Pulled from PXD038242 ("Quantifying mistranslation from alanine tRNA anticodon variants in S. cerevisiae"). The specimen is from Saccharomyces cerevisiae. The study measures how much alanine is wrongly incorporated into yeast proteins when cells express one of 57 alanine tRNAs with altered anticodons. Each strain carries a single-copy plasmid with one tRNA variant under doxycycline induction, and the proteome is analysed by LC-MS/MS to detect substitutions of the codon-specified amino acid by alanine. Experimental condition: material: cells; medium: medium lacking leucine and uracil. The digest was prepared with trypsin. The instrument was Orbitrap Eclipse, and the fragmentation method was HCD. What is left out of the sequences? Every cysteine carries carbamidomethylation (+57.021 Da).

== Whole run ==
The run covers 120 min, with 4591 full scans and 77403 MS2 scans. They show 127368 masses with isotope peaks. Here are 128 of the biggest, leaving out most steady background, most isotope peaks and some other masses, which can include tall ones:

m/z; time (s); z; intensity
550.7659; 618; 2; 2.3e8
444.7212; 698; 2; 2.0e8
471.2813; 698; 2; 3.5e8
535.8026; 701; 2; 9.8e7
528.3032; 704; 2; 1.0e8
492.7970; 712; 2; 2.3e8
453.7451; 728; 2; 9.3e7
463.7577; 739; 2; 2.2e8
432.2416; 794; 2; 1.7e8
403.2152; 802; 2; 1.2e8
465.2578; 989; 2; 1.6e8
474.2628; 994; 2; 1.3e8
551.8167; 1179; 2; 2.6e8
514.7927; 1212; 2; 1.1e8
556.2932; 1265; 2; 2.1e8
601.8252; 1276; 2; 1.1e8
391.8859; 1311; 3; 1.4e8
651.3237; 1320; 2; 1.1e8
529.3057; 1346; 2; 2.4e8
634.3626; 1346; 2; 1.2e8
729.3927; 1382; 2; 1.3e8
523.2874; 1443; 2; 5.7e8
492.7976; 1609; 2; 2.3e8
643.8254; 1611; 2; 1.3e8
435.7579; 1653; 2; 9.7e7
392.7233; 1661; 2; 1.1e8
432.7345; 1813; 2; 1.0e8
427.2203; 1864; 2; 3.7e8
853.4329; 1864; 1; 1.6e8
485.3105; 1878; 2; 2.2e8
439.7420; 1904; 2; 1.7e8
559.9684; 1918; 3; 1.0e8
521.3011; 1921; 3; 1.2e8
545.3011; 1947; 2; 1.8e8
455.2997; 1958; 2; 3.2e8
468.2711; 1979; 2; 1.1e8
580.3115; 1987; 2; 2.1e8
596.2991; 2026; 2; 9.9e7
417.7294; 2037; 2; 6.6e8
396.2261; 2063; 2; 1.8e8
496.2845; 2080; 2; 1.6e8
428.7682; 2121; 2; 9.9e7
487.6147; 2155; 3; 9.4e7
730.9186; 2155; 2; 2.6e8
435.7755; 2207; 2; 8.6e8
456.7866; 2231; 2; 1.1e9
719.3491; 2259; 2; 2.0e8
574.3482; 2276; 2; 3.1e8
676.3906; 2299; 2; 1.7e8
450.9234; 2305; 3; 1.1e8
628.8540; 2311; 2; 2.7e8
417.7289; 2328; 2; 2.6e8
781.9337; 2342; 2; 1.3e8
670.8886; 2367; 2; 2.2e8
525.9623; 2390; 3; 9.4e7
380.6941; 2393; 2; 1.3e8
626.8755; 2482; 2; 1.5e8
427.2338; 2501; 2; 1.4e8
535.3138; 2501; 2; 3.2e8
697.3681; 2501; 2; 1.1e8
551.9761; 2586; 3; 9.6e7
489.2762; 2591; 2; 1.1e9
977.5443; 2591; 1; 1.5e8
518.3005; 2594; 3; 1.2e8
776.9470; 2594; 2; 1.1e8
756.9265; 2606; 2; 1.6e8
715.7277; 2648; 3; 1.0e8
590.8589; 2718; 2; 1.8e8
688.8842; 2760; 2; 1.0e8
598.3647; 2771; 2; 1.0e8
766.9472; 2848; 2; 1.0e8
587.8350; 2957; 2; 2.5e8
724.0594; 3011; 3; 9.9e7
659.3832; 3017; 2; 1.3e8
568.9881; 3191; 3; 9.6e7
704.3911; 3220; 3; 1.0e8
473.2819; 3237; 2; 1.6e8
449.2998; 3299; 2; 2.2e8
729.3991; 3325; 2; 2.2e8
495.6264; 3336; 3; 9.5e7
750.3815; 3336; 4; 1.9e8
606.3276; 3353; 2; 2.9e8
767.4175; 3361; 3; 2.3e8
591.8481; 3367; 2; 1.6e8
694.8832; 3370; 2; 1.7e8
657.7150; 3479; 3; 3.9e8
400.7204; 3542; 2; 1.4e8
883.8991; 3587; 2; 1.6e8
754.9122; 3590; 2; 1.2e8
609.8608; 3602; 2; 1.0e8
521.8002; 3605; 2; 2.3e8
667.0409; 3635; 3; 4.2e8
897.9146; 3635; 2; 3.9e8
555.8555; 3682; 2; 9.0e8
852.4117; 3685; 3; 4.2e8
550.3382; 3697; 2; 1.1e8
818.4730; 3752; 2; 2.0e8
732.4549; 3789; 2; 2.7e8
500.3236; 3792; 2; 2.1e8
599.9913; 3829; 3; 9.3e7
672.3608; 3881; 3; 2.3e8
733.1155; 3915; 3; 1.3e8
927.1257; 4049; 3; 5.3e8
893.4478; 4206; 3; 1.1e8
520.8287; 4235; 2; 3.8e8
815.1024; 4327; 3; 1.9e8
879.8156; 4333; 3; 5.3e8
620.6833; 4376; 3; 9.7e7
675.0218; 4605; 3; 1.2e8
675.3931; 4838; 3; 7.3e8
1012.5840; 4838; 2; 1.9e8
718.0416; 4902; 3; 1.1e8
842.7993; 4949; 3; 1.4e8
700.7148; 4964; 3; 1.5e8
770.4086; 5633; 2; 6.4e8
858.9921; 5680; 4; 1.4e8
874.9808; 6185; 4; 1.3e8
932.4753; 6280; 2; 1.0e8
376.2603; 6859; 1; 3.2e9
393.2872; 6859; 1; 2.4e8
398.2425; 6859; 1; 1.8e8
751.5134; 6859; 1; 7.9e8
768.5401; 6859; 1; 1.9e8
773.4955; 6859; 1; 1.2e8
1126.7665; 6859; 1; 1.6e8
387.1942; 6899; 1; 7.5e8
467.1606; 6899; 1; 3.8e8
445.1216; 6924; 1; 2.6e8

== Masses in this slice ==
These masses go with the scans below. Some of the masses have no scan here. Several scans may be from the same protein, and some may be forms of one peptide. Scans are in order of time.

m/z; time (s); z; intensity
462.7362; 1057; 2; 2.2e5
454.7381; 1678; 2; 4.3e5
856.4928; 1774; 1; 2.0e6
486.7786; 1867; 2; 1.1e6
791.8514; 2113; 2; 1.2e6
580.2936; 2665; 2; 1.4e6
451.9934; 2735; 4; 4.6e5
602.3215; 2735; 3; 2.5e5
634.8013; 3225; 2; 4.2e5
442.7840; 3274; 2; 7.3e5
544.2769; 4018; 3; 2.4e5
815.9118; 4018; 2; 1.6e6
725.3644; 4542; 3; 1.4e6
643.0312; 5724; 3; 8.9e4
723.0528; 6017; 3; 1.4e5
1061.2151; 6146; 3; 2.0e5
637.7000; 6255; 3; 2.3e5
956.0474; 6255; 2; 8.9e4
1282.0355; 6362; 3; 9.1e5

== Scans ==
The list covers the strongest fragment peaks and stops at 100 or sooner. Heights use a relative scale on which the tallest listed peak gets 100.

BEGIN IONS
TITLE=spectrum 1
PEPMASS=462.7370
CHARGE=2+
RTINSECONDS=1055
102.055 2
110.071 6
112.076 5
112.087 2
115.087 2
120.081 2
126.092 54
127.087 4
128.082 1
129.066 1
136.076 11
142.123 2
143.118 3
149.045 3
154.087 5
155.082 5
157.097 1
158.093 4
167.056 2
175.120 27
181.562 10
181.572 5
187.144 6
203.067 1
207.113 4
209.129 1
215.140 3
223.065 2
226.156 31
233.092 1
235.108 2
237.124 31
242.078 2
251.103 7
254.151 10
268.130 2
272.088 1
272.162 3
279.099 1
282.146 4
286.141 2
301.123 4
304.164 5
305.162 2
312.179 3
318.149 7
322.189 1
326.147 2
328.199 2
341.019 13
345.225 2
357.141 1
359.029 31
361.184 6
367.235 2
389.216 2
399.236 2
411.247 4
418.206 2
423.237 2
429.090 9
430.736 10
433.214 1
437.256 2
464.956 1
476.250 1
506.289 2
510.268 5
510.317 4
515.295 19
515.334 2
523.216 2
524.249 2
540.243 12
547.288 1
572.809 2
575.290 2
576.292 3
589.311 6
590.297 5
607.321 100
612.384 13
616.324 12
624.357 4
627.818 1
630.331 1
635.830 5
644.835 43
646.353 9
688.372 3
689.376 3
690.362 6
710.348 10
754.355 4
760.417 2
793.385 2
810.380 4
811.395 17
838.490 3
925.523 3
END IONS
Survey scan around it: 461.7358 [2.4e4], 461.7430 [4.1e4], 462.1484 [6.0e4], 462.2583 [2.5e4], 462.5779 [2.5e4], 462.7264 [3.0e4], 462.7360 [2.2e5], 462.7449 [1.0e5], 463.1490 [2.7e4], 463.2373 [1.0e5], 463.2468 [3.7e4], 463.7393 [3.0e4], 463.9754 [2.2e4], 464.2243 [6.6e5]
Putative peptide: K[Acetyl]M[Oxidation]PSTFR (probable, 95%)
Source protein: E3 ubiquitin-protein ligase TOM1 (TOM1, Q03280)
Fragment ions: 175.120 = y1; 322.189 = y2; 423.237 = y3; 510.268 = y4; 607.321 = y5; 304.164 = y5^2; 754.355 = y6; 318.149 = b2; 158.093 = y1-17; 305.162 = y2-17; 589.311 = y5-18; 590.297 = y5-17; 690.362 = y6-64; 254.151 = b2-64; 301.123 = b2-17; 143.118 = a1; 430.736 = prec-64^2; 268.130 = int PST-18; 286.141 = int PST; 112.087 = imm R-17; 120.081 = imm F; 126.092 = imm K(ac)-17

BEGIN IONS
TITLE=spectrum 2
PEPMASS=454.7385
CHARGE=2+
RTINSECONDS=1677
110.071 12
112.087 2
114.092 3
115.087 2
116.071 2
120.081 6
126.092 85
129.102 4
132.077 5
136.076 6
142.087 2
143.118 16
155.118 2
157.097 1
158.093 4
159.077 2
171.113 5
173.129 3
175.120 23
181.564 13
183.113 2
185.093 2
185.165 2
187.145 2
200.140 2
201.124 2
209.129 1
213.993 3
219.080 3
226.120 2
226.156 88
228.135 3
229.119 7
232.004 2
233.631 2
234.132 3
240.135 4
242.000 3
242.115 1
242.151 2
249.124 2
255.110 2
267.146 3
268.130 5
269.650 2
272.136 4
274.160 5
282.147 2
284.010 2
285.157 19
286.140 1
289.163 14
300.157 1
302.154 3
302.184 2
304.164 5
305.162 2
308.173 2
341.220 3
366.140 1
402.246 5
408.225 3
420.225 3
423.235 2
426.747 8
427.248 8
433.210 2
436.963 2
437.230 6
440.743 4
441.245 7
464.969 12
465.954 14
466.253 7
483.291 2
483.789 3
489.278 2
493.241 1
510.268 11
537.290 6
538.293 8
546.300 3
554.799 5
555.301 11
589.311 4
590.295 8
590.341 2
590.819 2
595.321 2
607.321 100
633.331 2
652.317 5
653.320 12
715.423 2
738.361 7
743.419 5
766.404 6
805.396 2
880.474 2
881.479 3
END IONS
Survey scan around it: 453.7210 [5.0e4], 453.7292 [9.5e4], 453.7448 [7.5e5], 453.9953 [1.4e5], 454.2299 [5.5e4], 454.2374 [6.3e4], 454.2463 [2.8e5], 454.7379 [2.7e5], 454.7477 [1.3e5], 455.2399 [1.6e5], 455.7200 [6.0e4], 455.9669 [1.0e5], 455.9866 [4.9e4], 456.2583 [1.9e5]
Against scan 1, this peptide measures about 16.00 Da lighter. Recurring here: that scan's y1, y3, y4, y5 and y5^2. Shifted by that mass: that scan's b2 to 302.154, y6 to 738.361.
Putative peptide: K[Acetyl]MPSTFR (probable, 85%)
Source protein: E3 ubiquitin-protein ligase TOM1 (TOM1, Q03280)
Fragment ions: 175.120 = y1; 423.235 = y3; 510.268 = y4; 607.321 = y5; 304.164 = y5^2; 738.361 = y6; 302.154 = b2; 158.093 = y1-17; 305.162 = y2-17; 493.241 = y4-17; 589.311 = y5-18; 590.295 = y5-17; 143.118 = a1; 274.160 = a2; 268.130 = int PST-18; 286.140 = int PST; 433.210 = int PSTF; 112.087 = imm R-17; 120.081 = imm F; 126.092 = imm K(ac)-17

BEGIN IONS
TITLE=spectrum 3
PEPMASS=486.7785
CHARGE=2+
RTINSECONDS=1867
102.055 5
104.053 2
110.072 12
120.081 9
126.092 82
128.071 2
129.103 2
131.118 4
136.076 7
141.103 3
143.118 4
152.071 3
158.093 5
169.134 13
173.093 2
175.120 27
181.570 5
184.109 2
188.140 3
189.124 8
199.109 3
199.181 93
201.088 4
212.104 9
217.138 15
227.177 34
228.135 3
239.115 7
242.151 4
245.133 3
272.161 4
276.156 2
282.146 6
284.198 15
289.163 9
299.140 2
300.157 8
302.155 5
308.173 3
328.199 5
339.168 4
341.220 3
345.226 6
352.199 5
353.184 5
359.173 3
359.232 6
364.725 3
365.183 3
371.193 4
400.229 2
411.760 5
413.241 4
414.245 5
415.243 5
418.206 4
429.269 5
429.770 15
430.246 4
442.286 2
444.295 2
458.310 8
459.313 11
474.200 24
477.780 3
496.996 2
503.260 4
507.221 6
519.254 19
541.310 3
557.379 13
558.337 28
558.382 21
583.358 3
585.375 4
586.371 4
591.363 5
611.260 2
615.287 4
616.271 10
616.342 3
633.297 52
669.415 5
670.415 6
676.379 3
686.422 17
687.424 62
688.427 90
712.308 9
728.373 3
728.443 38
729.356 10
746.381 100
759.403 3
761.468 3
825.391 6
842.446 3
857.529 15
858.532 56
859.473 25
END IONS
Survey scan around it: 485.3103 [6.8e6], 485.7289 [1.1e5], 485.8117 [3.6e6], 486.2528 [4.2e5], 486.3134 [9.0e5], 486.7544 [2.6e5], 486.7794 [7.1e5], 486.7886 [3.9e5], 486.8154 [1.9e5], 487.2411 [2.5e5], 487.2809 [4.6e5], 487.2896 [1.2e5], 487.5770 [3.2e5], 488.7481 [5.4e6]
Putative peptide: LLLNTENR (confident, 99%)
Source protein: E3 ubiquitin-protein ligase TOM1 (TOM1, Q03280)
Fragment ions: 175.120 = y1; 289.163 = y2; 418.206 = y3; 519.254 = y4; 633.297 = y5; 746.381 = y6; 859.473 = y7; 227.177 = b2; 158.093 = y1-17; 615.287 = y5-18; 616.271 = y5-17; 728.373 = y6-18; 729.356 = y6-17; 365.183 = y6-17^2; 842.446 = y7-17; 199.181 = a2; 341.220 = int LLN; 102.055 = imm E

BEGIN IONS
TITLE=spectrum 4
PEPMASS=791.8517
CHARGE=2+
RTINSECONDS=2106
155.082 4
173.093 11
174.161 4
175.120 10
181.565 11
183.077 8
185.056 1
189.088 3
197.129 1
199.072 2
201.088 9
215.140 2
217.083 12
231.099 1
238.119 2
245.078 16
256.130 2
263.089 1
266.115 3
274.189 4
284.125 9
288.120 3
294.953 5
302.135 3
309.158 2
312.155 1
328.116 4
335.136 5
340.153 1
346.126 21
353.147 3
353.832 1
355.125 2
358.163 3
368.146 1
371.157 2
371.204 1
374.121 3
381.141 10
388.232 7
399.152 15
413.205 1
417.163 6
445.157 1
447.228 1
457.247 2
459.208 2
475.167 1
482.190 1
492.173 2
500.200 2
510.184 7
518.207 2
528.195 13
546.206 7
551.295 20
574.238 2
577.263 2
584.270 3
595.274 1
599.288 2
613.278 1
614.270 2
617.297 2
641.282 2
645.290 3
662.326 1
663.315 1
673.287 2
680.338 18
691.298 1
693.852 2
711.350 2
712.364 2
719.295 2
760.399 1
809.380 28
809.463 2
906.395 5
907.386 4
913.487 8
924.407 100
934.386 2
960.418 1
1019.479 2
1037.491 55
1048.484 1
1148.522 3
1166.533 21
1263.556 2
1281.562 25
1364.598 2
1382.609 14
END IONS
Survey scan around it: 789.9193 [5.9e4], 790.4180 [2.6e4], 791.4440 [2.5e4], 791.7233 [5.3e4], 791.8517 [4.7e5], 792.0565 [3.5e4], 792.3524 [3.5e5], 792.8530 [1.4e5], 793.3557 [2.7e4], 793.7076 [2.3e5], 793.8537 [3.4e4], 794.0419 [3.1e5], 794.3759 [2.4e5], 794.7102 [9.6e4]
Putative peptide: EATDEIDEEYNVR (confident, 99%)
Source protein: E3 ubiquitin-protein ligase TOM1 (TOM1, Q03280)
Fragment ions: 175.120 = y1; 274.189 = y2; 388.232 = y3; 551.295 = y4; 680.338 = y5; 809.380 = y6; 924.407 = y7; 1037.491 = y8; 1166.533 = y9; 1281.562 = y10; 641.282 = y10^2; 1382.609 = y11; 201.088 = b2; 302.135 = b3; 417.163 = b4; 546.206 = b5; 371.204 = y3-17; 662.326 = y5-18; 663.315 = y5-17; 906.395 = y7-18; 907.386 = y7-17; 1019.479 = y8-18; 1148.522 = y9-18; 1263.556 = y10-18; 1364.598 = y11-18; 183.077 = b2-18; 284.125 = b3-18; 399.152 = b4-18; 528.195 = b5-18; 173.093 = a2; 518.207 = a5; 189.088 = int TD-28; 199.072 = int TD-18; 217.083 = int TD; 245.078 = int DE; 288.120 = int ATD; 328.116 = int TDE-18; 340.153 = int DEI-18; 346.126 = int TDE; 358.163 = int DEI; 374.121 = int DEE; 459.208 = int TDEI

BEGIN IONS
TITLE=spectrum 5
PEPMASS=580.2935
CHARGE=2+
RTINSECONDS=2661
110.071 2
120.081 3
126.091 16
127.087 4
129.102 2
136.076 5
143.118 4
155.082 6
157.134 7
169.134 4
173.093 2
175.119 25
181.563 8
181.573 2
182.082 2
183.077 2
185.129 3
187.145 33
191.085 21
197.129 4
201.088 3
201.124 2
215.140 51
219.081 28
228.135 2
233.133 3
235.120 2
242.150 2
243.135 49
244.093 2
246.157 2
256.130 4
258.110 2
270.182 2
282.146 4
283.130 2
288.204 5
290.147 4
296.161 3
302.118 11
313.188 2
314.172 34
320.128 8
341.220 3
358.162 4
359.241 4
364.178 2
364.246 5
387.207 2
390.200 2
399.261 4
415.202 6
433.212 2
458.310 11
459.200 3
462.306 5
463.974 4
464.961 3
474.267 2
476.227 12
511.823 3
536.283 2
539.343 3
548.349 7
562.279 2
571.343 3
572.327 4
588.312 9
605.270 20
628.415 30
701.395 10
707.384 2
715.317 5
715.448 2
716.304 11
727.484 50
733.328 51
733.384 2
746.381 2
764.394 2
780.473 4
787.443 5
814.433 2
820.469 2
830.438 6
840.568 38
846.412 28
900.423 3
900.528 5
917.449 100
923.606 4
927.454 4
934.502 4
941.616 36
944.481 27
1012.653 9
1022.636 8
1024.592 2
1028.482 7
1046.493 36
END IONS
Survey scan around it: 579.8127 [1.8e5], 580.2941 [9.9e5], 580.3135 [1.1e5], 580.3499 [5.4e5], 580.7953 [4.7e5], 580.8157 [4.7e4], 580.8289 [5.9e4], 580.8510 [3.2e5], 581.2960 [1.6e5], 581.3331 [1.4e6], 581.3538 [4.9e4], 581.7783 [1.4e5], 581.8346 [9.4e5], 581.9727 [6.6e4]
Putative peptide: IEAIQEWDR (confident, 99%)
Source protein: E3 ubiquitin-protein ligase TOM1 (TOM1, Q03280)
Fragment ions: 175.119 = y1; 290.147 = y2; 476.227 = y3; 605.270 = y4; 733.328 = y5; 846.412 = y6; 917.449 = y7; 1046.493 = y8; 243.135 = b2; 314.172 = b3; 459.200 = y3-17; 715.317 = y5-18; 716.304 = y5-17; 358.162 = y5-18^2; 900.423 = y7-17; 1028.482 = y8-18; 296.161 = b3-18; 215.140 = a2; 157.134 = int AI-28; 173.093 = int EA-28; 183.077 = int EA-18; 185.129 = int AI; 201.088 = int EA; 242.150 = int IQ; 258.110 = int QE; 313.188 = int AIQ

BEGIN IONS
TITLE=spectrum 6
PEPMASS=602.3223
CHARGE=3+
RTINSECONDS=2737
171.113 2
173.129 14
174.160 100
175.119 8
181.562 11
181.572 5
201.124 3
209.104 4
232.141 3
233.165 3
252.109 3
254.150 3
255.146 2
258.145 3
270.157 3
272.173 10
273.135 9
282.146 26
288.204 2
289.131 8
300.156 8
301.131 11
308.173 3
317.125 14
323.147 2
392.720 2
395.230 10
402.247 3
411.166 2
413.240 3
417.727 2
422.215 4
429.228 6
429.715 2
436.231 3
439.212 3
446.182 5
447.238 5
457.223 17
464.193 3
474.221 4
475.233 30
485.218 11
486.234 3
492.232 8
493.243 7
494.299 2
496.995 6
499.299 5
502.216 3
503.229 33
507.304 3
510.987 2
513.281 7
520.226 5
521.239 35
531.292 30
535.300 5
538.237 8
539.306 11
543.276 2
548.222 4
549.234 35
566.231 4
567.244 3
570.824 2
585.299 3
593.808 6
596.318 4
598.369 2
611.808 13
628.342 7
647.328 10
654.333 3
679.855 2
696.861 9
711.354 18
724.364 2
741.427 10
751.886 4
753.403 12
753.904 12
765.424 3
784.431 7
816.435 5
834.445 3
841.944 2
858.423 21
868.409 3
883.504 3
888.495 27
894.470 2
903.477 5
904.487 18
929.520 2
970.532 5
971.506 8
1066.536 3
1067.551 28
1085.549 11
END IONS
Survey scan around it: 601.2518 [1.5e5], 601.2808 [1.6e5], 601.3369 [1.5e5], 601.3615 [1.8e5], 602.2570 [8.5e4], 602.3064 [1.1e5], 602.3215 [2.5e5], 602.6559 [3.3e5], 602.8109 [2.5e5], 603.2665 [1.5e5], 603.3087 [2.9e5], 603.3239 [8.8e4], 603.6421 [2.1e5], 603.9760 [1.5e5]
Putative peptide: EK[Acetyl]IVAHNIFGDHNLR (confident, 98%)
Source protein: E3 ubiquitin-protein ligase TOM1 (TOM1, Q03280)
Fragment ions: 175.119 = y1; 288.204 = y2; 402.247 = y3; 539.306 = y4; 270.157 = y4^2; 654.333 = y5; 711.354 = y6; 858.423 = y7; 429.715 = y7^2; 971.506 = y8; 1085.549 = y9; 543.276 = y9^2; 611.808 = y10^2; 647.328 = y11^2; 696.861 = y12^2; 753.403 = y13^2; 300.156 = b2; 413.240 = b3; 834.445 = b7; 417.727 = b7^2; 282.146 = b2-18; 395.230 = b3-18; 494.299 = b4-18; 816.435 = b7-18; 929.520 = b8-18; 596.318 = prec-18^3; 308.173 = int VAH; 323.147 = int AHN; 422.215 = int VAHN; 436.231 = int AHNI; 753.904 = y13^2 isotope

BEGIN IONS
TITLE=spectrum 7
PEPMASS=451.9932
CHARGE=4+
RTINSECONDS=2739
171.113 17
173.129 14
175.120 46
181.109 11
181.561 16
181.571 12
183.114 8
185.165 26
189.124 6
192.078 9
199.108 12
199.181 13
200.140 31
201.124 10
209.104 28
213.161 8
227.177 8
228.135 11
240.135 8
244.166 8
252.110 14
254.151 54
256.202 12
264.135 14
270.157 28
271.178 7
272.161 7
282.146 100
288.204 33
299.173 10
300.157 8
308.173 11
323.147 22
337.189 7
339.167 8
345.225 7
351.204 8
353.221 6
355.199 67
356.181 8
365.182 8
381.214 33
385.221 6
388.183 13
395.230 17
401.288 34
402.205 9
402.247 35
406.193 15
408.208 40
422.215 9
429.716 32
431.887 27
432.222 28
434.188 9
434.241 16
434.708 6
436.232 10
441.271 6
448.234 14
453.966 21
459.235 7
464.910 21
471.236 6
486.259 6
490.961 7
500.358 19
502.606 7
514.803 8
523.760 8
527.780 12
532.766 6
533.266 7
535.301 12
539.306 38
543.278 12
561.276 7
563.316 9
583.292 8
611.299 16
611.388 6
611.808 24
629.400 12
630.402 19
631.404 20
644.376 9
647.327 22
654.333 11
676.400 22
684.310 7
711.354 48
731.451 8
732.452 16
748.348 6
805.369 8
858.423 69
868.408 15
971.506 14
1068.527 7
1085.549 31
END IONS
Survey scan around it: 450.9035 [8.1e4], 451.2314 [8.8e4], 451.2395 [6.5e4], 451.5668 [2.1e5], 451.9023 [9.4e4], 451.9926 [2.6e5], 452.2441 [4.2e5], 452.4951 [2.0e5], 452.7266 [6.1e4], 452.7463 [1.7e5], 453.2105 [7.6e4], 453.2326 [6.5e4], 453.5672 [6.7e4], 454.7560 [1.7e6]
Same neutral mass as scan 6, at another charge and at about the same time. The peaks in common include that scan's y6, y7, y7^2, y8, y9, y9^2, y10^2 and y11^2.
Putative peptide: EK[Acetyl]IVAHNIFGDHNLR (confident, 98%)
Source protein: E3 ubiquitin-protein ligase TOM1 (TOM1, Q03280)
Fragment ions: 175.120 = y1; 288.204 = y2; 402.247 = y3; 539.306 = y4; 270.157 = y4^2; 654.333 = y5; 711.354 = y6; 356.181 = y6^2; 858.423 = y7; 429.716 = y7^2; 971.506 = y8; 486.259 = y8^2; 1085.549 = y9; 543.278 = y9^2; 611.808 = y10^2; 408.208 = y10^3; 647.327 = y11^2; 431.887 = y11^3; 464.910 = y12^3; 502.606 = y13^3; 300.157 = b2; 271.178 = y2-17; 385.221 = y3-17; 1068.527 = y9-17; 282.146 = b2-18; 395.230 = b3-18; 272.161 = a2; 171.113 = int VA; 181.109 = int AH-28; 185.165 = int IV-28; 200.140 = int NI-28; 209.104 = int AH; 213.161 = int IV; 228.135 = int NI; 252.110 = int HN; 308.173 = int VAH; 323.147 = int AHN; 422.215 = int VAHN; 432.222 = int NIFG; 436.232 = int AHNI

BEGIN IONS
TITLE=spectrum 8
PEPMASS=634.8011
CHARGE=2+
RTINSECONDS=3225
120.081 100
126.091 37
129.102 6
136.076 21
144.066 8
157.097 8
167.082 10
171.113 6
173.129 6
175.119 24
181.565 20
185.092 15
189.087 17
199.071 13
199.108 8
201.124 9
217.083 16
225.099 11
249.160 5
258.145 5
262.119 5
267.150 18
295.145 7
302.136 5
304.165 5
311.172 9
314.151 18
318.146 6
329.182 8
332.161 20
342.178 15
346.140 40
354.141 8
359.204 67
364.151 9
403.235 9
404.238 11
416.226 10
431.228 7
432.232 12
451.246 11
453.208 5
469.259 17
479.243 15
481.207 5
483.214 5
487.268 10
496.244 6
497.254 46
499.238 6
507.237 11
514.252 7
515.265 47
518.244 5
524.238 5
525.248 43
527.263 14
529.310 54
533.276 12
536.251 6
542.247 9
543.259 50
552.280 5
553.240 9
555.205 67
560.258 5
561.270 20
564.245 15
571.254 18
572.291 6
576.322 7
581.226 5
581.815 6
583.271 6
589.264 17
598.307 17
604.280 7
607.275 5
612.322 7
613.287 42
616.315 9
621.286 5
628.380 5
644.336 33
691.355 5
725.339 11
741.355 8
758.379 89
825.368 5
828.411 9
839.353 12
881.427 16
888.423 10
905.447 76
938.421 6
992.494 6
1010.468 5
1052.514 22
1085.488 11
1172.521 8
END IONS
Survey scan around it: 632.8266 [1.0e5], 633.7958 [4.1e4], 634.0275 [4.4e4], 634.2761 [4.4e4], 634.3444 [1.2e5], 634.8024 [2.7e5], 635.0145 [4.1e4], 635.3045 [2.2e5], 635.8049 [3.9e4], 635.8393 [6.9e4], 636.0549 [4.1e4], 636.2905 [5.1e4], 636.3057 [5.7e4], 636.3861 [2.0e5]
Putative peptide: DTFFNDGLPSR (confident, 99%)
Source protein: E3 ubiquitin-protein ligase TOM1 (TOM1, Q03280)
Fragment ions: 175.119 = y1; 359.204 = y3; 529.310 = y5; 644.336 = y6; 758.379 = y7; 905.447 = y8; 1052.514 = y9; 217.083 = b2; 364.151 = b3; 342.178 = y3-17; 741.355 = y7-17; 888.423 = y8-17; 518.244 = y9-17^2; 199.071 = b2-18; 346.140 = b3-18; 189.087 = a2; 120.081 = imm F

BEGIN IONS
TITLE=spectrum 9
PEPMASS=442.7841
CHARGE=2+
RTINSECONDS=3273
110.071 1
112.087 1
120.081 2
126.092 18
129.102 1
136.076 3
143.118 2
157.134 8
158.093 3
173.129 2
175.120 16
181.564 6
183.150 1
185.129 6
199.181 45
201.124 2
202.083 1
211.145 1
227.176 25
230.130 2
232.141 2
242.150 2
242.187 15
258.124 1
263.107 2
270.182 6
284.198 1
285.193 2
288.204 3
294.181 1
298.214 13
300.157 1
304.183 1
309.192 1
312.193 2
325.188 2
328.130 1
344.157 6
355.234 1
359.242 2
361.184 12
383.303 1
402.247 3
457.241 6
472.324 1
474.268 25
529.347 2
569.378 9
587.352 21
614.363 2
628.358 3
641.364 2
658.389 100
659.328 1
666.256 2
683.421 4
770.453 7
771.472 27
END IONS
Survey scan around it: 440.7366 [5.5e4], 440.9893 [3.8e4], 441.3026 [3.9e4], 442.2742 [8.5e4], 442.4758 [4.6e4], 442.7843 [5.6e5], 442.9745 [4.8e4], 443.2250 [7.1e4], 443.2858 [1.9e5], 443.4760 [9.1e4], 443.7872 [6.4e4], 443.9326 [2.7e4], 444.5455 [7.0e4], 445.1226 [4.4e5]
Putative peptide: ILAILGER (confident, 99%)
Source protein: E3 ubiquitin-protein ligase TOM1 (TOM1, Q03280)
Fragment ions: 175.120 = y1; 361.184 = y3; 474.268 = y4; 587.352 = y5; 294.181 = y5^2; 658.389 = y6; 771.472 = y7; 227.176 = b2; 298.214 = b3; 158.093 = y1-17; 344.157 = y3-17; 457.241 = y4-17; 641.364 = y6-17; 199.181 = a2; 157.134 = int LA-28; 185.129 = int LA; 284.198 = int ILG; 300.157 = int LGE; 355.234 = int AILG; 112.087 = imm R-17

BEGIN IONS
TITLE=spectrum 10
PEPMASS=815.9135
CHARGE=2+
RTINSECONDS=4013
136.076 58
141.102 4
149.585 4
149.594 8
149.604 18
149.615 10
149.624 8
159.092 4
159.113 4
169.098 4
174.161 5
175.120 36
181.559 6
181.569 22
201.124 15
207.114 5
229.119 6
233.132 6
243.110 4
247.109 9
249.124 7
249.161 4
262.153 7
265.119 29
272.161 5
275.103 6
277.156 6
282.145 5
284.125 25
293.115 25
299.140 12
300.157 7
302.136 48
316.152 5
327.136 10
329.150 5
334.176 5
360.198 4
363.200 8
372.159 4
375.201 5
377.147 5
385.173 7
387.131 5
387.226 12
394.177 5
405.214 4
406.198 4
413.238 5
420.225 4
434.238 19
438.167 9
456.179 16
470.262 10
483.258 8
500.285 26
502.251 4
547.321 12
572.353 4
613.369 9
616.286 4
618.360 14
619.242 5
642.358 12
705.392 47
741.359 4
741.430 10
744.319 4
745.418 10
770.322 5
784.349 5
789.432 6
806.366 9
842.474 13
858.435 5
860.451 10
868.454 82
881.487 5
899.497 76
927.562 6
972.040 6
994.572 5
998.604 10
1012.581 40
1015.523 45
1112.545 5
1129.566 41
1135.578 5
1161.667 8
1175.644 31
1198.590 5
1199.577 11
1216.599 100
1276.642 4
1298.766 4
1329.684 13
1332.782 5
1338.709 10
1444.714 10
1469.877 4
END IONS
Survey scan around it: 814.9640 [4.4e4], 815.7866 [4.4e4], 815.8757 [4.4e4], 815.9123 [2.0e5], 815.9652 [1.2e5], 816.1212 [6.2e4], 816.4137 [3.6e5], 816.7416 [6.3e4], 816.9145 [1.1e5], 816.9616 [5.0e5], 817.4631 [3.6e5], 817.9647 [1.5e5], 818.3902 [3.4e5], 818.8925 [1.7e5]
Putative peptide: VSDISNFYSALATSR (confident, 99%)
Source protein: E3 ubiquitin-protein ligase TOM1 (TOM1, Q03280)
Fragment ions: 175.120 = y1; 262.153 = y2; 363.200 = y3; 434.238 = y4; 547.321 = y5; 618.360 = y6; 705.392 = y7; 868.454 = y8; 1015.523 = y9; 1129.566 = y10; 1216.599 = y11; 1329.684 = y12; 1444.714 = y13; 302.136 = b3; 502.251 = b5; 1112.545 = y10-17; 1198.590 = y11-18; 1199.577 = y11-17; 169.098 = b2-18; 284.125 = b3-18; 159.113 = a2; 201.124 = int IS; 229.119 = int DI; 272.161 = int SAL; 316.152 = int SDI; 136.076 = imm Y

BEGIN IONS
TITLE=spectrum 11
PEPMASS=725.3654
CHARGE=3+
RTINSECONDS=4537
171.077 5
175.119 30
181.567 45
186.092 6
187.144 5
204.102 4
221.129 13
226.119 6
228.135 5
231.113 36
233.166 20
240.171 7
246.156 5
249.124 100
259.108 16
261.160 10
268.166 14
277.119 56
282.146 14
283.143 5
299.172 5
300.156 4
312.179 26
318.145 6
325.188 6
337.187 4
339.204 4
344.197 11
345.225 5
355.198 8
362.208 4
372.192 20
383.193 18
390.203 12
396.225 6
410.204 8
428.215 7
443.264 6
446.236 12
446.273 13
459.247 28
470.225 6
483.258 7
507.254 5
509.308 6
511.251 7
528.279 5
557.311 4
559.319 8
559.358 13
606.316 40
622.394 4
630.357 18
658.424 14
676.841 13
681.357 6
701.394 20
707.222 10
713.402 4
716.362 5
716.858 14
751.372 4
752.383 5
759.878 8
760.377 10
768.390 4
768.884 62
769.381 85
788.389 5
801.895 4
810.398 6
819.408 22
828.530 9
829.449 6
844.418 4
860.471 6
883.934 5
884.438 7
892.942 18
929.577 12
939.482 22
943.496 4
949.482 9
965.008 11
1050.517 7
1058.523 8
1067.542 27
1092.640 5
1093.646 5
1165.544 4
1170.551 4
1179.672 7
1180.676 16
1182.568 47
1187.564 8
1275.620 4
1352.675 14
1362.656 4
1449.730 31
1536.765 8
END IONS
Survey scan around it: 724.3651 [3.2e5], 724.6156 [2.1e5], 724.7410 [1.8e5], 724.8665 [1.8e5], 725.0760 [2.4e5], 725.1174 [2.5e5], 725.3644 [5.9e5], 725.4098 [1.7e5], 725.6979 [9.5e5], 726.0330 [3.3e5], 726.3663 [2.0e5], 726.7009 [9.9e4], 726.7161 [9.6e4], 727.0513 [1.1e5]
Putative peptide: EFLFTSPK[Acetyl]DQK[Acetyl]YFFHR (probable, 90%)
Source protein: E3 ubiquitin-protein ligase TOM1 (TOM1, Q03280)
Fragment ions: 175.119 = y1; 312.179 = y2; 459.247 = y3; 606.316 = y4; 769.381 = y5; 939.482 = y6; 1067.542 = y7; 1182.568 = y8; 1352.675 = y9; 676.841 = y9^2; 1449.730 = y10; 1536.765 = y11; 768.884 = y11^2; 819.408 = y12^2; 892.942 = y13^2; 949.482 = y14^2; 277.119 = b2; 390.203 = b3; 1050.517 = y7-17; 1165.544 = y8-17; 716.362 = y10-18^2; 716.858 = y10-17^2; 759.878 = y11-18^2; 760.377 = y11-17^2; 810.398 = y12-18^2; 883.934 = y13-18^2; 259.108 = b2-18; 372.192 = b3-18; 249.124 = a2; 362.208 = a3; 233.166 = int FL-28; 240.171 = int PK[Acetyl]-28; 261.160 = int FL; 268.166 = int PK[Acetyl]; 299.172 = int QK[Acetyl]; 337.187 = int SPK[Acetyl]-18; 355.198 = int SPK[Acetyl]; 383.193 = int PK[Acetyl]D; 470.225 = int SPK[Acetyl]D; 511.251 = int PK[Acetyl]DQ; 681.357 = int PK[Acetyl]DQK[Acetyl]; 844.418 = int PK[Acetyl]DQK[Acetyl]Y; 884.438 = y13-18^2 isotope

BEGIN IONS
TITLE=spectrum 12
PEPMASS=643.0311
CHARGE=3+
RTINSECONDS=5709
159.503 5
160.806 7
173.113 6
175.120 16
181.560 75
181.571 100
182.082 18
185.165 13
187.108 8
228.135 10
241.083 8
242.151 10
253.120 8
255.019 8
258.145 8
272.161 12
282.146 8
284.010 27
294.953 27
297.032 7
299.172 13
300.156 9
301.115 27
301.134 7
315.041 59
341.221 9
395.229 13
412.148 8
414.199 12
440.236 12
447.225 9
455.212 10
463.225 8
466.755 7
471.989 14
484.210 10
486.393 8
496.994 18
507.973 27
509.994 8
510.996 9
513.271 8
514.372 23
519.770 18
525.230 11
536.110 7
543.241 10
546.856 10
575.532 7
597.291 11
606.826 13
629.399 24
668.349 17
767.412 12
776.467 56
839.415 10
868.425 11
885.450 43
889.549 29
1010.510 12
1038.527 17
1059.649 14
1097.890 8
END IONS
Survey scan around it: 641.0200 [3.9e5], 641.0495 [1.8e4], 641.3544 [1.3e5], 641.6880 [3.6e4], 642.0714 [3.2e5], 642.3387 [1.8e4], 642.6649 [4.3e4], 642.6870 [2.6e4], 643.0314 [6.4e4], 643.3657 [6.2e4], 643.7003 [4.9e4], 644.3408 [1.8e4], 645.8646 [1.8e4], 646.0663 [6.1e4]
Putative peptide: IPDPM[Oxidation]K[Acetyl]QK[Acetyl]LFDILIR (unlikely, 30%)
Source protein: E3 ubiquitin-protein ligase TOM1 (TOM1, Q03280), if the peptide is right
Fragment ions: 175.120 = y1; 514.372 = y4; 629.399 = y5; 776.467 = y6; 889.549 = y7; 1059.649 = y8; 868.425 = b7; 1038.527 = b8; 519.770 = b8^2

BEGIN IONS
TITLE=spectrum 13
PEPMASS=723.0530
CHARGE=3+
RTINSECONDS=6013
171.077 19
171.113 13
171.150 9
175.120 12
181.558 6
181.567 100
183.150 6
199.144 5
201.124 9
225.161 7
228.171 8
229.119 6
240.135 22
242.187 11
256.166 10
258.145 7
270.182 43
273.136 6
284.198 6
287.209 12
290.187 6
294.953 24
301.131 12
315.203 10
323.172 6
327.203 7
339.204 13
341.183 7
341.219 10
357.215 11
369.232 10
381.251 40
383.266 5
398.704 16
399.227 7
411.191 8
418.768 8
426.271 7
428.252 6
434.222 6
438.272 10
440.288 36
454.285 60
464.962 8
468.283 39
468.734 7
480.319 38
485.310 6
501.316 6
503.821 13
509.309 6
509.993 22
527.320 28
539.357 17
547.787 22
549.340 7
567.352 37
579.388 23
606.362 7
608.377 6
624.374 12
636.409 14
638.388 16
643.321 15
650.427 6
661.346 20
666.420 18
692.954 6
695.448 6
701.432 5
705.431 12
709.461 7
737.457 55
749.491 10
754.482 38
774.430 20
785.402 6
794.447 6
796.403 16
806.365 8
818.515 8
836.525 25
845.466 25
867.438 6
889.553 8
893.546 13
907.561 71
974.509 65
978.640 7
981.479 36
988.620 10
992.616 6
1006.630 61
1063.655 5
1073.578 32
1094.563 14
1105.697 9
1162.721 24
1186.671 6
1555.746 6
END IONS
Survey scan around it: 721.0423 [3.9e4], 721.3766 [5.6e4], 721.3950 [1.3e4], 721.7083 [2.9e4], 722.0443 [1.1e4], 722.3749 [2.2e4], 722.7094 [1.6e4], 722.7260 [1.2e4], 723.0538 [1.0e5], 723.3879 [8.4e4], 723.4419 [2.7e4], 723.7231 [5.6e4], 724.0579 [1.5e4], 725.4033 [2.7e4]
Putative peptide: HYPDLK[Acetyl]ANIVEALCNVIR (confident, 99%)
Source protein: E3 ubiquitin-protein ligase TOM1 (TOM1, Q03280)
Fragment ions: 175.120 = y1; 501.316 = y4; 661.346 = y5; 774.430 = y6; 845.466 = y7; 974.509 = y8; 1073.578 = y9; 1186.671 = y10; 301.131 = b2; 796.403 = b6; 398.704 = b6^2; 867.438 = b7; 434.222 = b7^2; 981.479 = b8; 1094.563 = b9; 547.787 = b9^2; 273.136 = a2

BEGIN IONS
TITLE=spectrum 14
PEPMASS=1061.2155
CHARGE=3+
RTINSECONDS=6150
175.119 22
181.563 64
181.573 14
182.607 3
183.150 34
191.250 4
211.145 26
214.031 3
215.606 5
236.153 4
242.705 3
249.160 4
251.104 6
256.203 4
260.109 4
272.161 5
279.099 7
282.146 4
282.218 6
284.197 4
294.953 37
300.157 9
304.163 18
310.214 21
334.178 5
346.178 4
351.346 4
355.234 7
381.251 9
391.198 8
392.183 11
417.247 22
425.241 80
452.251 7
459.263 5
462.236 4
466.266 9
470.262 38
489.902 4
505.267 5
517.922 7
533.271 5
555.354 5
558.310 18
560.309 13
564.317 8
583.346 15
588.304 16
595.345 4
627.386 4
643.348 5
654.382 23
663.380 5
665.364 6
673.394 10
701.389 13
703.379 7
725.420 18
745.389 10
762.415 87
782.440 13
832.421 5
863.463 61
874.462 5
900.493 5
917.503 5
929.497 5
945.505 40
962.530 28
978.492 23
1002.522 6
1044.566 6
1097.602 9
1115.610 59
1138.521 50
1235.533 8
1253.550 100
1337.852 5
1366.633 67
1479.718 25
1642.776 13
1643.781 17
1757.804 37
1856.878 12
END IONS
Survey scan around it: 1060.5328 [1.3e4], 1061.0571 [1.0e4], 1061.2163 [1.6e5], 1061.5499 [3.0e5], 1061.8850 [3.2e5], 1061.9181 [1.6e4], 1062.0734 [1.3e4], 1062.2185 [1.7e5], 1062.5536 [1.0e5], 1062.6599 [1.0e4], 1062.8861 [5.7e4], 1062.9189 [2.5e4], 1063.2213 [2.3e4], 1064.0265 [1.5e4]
Putative peptide: K[Acetyl]EK[Acetyl]LAAGYK[Acetyl]PLVDYLIDCDTPTFLER (likely, 80%); or [Acetyl]-KEK[Acetyl]LAAGYK[Acetyl]PLVDYLIDCDTPTFLER (unlikely, 5%)
The site of the modification is ambiguous.
Source protein: E3 ubiquitin-protein ligase TOM1 (TOM1, Q03280)
Fragment ions, taking the likeliest candidate: 175.119 = y1; 304.163 = y2; 417.247 = y3; 564.317 = y4; 665.364 = y5; 762.415 = y6; 863.463 = y7; 978.492 = y8; 1138.521 = y9; 1253.550 = y10; 1366.633 = y11; 1479.718 = y12; 1642.776 = y13; 1757.804 = y14; 1856.878 = y15; 300.157 = b2; 470.262 = b3; 583.346 = b4; 654.382 = b5; 725.420 = b6; 782.440 = b7; 945.505 = b8; 1115.610 = b9; 558.310 = b9^2; 663.380 = b11^2; 745.389 = y6-17; 1235.533 = y10-18; 282.146 = b2-18; 452.251 = b3-18; 1097.602 = b9-18; 272.161 = a2; 555.354 = a4; 183.150 = int PL-28; 211.145 = int PL; 251.104 = int DY-28; 256.203 = int K[Acetyl]L-28; 279.099 = int DY; 284.197 = int K[Acetyl]L; 310.214 = int PLV; 334.178 = int YK[Acetyl]; 346.178 = int PTF; 355.234 = int K[Acetyl]LA; 381.251 = int K[Acetyl]PL; 391.198 = int GYK[Acetyl]; 392.183 = int DYL; 425.241 = int PLVD; 459.263 = int PTFL; 462.236 = int AGYK[Acetyl]; 505.267 = int DYLI; 588.304 = int PLVDY; 701.389 = int PLVDYL; 1643.781 = y13 isotope

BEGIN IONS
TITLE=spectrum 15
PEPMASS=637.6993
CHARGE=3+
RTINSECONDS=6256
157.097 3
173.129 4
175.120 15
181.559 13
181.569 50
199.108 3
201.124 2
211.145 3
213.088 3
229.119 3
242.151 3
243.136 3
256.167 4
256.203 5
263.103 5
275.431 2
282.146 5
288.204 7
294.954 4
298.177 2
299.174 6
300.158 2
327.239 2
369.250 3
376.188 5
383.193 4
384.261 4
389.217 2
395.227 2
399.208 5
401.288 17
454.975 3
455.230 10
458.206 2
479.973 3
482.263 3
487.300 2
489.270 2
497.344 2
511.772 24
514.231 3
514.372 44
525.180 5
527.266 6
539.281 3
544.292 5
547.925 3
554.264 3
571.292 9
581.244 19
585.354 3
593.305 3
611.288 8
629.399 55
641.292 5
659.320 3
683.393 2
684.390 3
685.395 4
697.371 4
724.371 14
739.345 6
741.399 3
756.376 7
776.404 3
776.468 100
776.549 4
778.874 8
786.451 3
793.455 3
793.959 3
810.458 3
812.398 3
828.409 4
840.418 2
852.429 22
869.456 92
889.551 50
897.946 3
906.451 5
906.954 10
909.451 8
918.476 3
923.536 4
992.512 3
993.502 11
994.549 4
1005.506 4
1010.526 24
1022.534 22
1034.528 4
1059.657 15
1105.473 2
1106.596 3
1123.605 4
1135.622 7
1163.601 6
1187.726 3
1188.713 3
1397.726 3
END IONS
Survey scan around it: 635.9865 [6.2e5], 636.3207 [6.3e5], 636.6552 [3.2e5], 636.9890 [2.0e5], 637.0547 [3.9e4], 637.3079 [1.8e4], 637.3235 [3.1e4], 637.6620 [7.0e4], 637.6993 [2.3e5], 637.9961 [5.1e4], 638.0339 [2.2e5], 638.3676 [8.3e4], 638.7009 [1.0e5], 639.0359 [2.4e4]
Putative peptide: IPDPMK[Acetyl]QK[Acetyl]LFDILIR (probable, 90%)
Source protein: E3 ubiquitin-protein ligase TOM1 (TOM1, Q03280)
Fragment ions: 175.120 = y1; 288.204 = y2; 401.288 = y3; 514.372 = y4; 629.399 = y5; 776.468 = y6; 889.551 = y7; 1059.657 = y8; 1187.726 = y9; 793.455 = y12^2; 211.145 = b2; 554.264 = b5; 724.371 = b6; 852.429 = b7; 1022.534 = b8; 511.772 = b8^2; 1135.622 = b9; 1397.726 = b11; 384.261 = y3-17; 497.344 = y4-17; 585.354 = y9-18^2; 1005.506 = b8-17; 298.177 = a3; 201.124 = int DI-28; 213.088 = int PD; 229.119 = int DI; 263.103 = int FD; 299.174 = int K[Acetyl]Q; 376.188 = int LFD; 399.208 = int PMK[Acetyl]; 489.270 = int LFDI; 514.231 = int DPMK[Acetyl]; 527.266 = int PMK[Acetyl]Q; 611.288 = int PDPMK[Acetyl]; 697.371 = int PMK[Acetyl]QK[Acetyl]; 739.345 = int PDPMK[Acetyl]Q; 810.458 = int PMK[Acetyl]QK[Acetyl]L; 793.959 = y12^2 isotope

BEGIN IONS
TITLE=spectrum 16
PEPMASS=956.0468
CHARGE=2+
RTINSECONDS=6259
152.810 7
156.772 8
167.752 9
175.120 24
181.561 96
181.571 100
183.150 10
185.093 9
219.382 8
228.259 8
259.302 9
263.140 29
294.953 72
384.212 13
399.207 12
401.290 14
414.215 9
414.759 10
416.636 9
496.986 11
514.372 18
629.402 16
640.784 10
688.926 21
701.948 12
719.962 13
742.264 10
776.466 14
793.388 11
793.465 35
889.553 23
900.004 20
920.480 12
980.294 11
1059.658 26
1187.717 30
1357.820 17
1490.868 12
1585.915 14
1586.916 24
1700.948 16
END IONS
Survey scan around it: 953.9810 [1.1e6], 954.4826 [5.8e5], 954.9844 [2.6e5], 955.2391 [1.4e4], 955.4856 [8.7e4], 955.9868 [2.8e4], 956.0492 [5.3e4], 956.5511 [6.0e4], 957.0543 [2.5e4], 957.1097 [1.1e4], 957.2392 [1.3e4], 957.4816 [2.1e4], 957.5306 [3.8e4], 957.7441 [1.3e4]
Same neutral mass as scan 15, at another charge and at about the same time. The peaks in common include that scan's y3, y4, y5, y6, y7, y8, y9 and y12^2.
Putative peptide: IPDPMK[Acetyl]QK[Acetyl]LFDILIR (probable, 90%)
Source protein: E3 ubiquitin-protein ligase TOM1 (TOM1, Q03280)
Fragment ions: 175.120 = y1; 401.290 = y3; 514.372 = y4; 629.402 = y5; 776.466 = y6; 889.553 = y7; 1059.658 = y8; 1187.717 = y9; 1357.820 = y10; 1585.915 = y12; 793.465 = y12^2; 1700.948 = y13; 183.150 = a2; 399.207 = int PMK[Acetyl]; 1586.916 = y12 isotope

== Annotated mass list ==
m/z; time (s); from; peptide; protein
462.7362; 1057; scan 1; K[Acetyl]M[Oxidation]PSTFR; TOM1
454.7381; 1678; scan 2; K[Acetyl]MPSTFR; TOM1
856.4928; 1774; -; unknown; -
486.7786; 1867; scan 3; LLLNTENR; TOM1
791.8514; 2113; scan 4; EATDEIDEEYNVR; TOM1
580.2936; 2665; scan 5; IEAIQEWDR; TOM1
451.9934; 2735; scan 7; EK[Acetyl]IVAHNIFGDHNLR; TOM1
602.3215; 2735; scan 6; EK[Acetyl]IVAHNIFGDHNLR; TOM1
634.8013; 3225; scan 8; DTFFNDGLPSR; TOM1
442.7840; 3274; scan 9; ILAILGER; TOM1
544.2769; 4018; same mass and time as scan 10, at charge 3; VSDISNFYSALATSR; TOM1
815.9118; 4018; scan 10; VSDISNFYSALATSR; TOM1
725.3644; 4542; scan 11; EFLFTSPK[Acetyl]DQK[Acetyl]YFFHR; TOM1
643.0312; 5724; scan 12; IPDPM[Oxidation]K[Acetyl]QK[Acetyl]LFDILIR (only a guess); TOM1, if the peptide is right
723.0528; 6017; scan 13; HYPDLK[Acetyl]ANIVEALCNVIR; TOM1
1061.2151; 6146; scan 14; K[Acetyl]EK[Acetyl]LAAGYK[Acetyl]PLVDYLIDCDTPTFLER (site uncertain); TOM1
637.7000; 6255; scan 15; IPDPMK[Acetyl]QK[Acetyl]LFDILIR; TOM1
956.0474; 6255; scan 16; IPDPMK[Acetyl]QK[Acetyl]LFDILIR; TOM1
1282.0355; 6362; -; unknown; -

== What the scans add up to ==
- Scans 1, 2, 3, 4, 5, 6, 7, 8, 9, 10, 11, 13, 14, 15 and 16: 12 peptides of E3 ubiquitin-protein ligase TOM1 (TOM1, Q03280). These scans cover residues 12-46, 107-114, 141-148, 154-168, 391-403, 664-688, 692-707, 1281-1291 and 1429-1458 of its 3268 residues. Scan 12 may belong here too.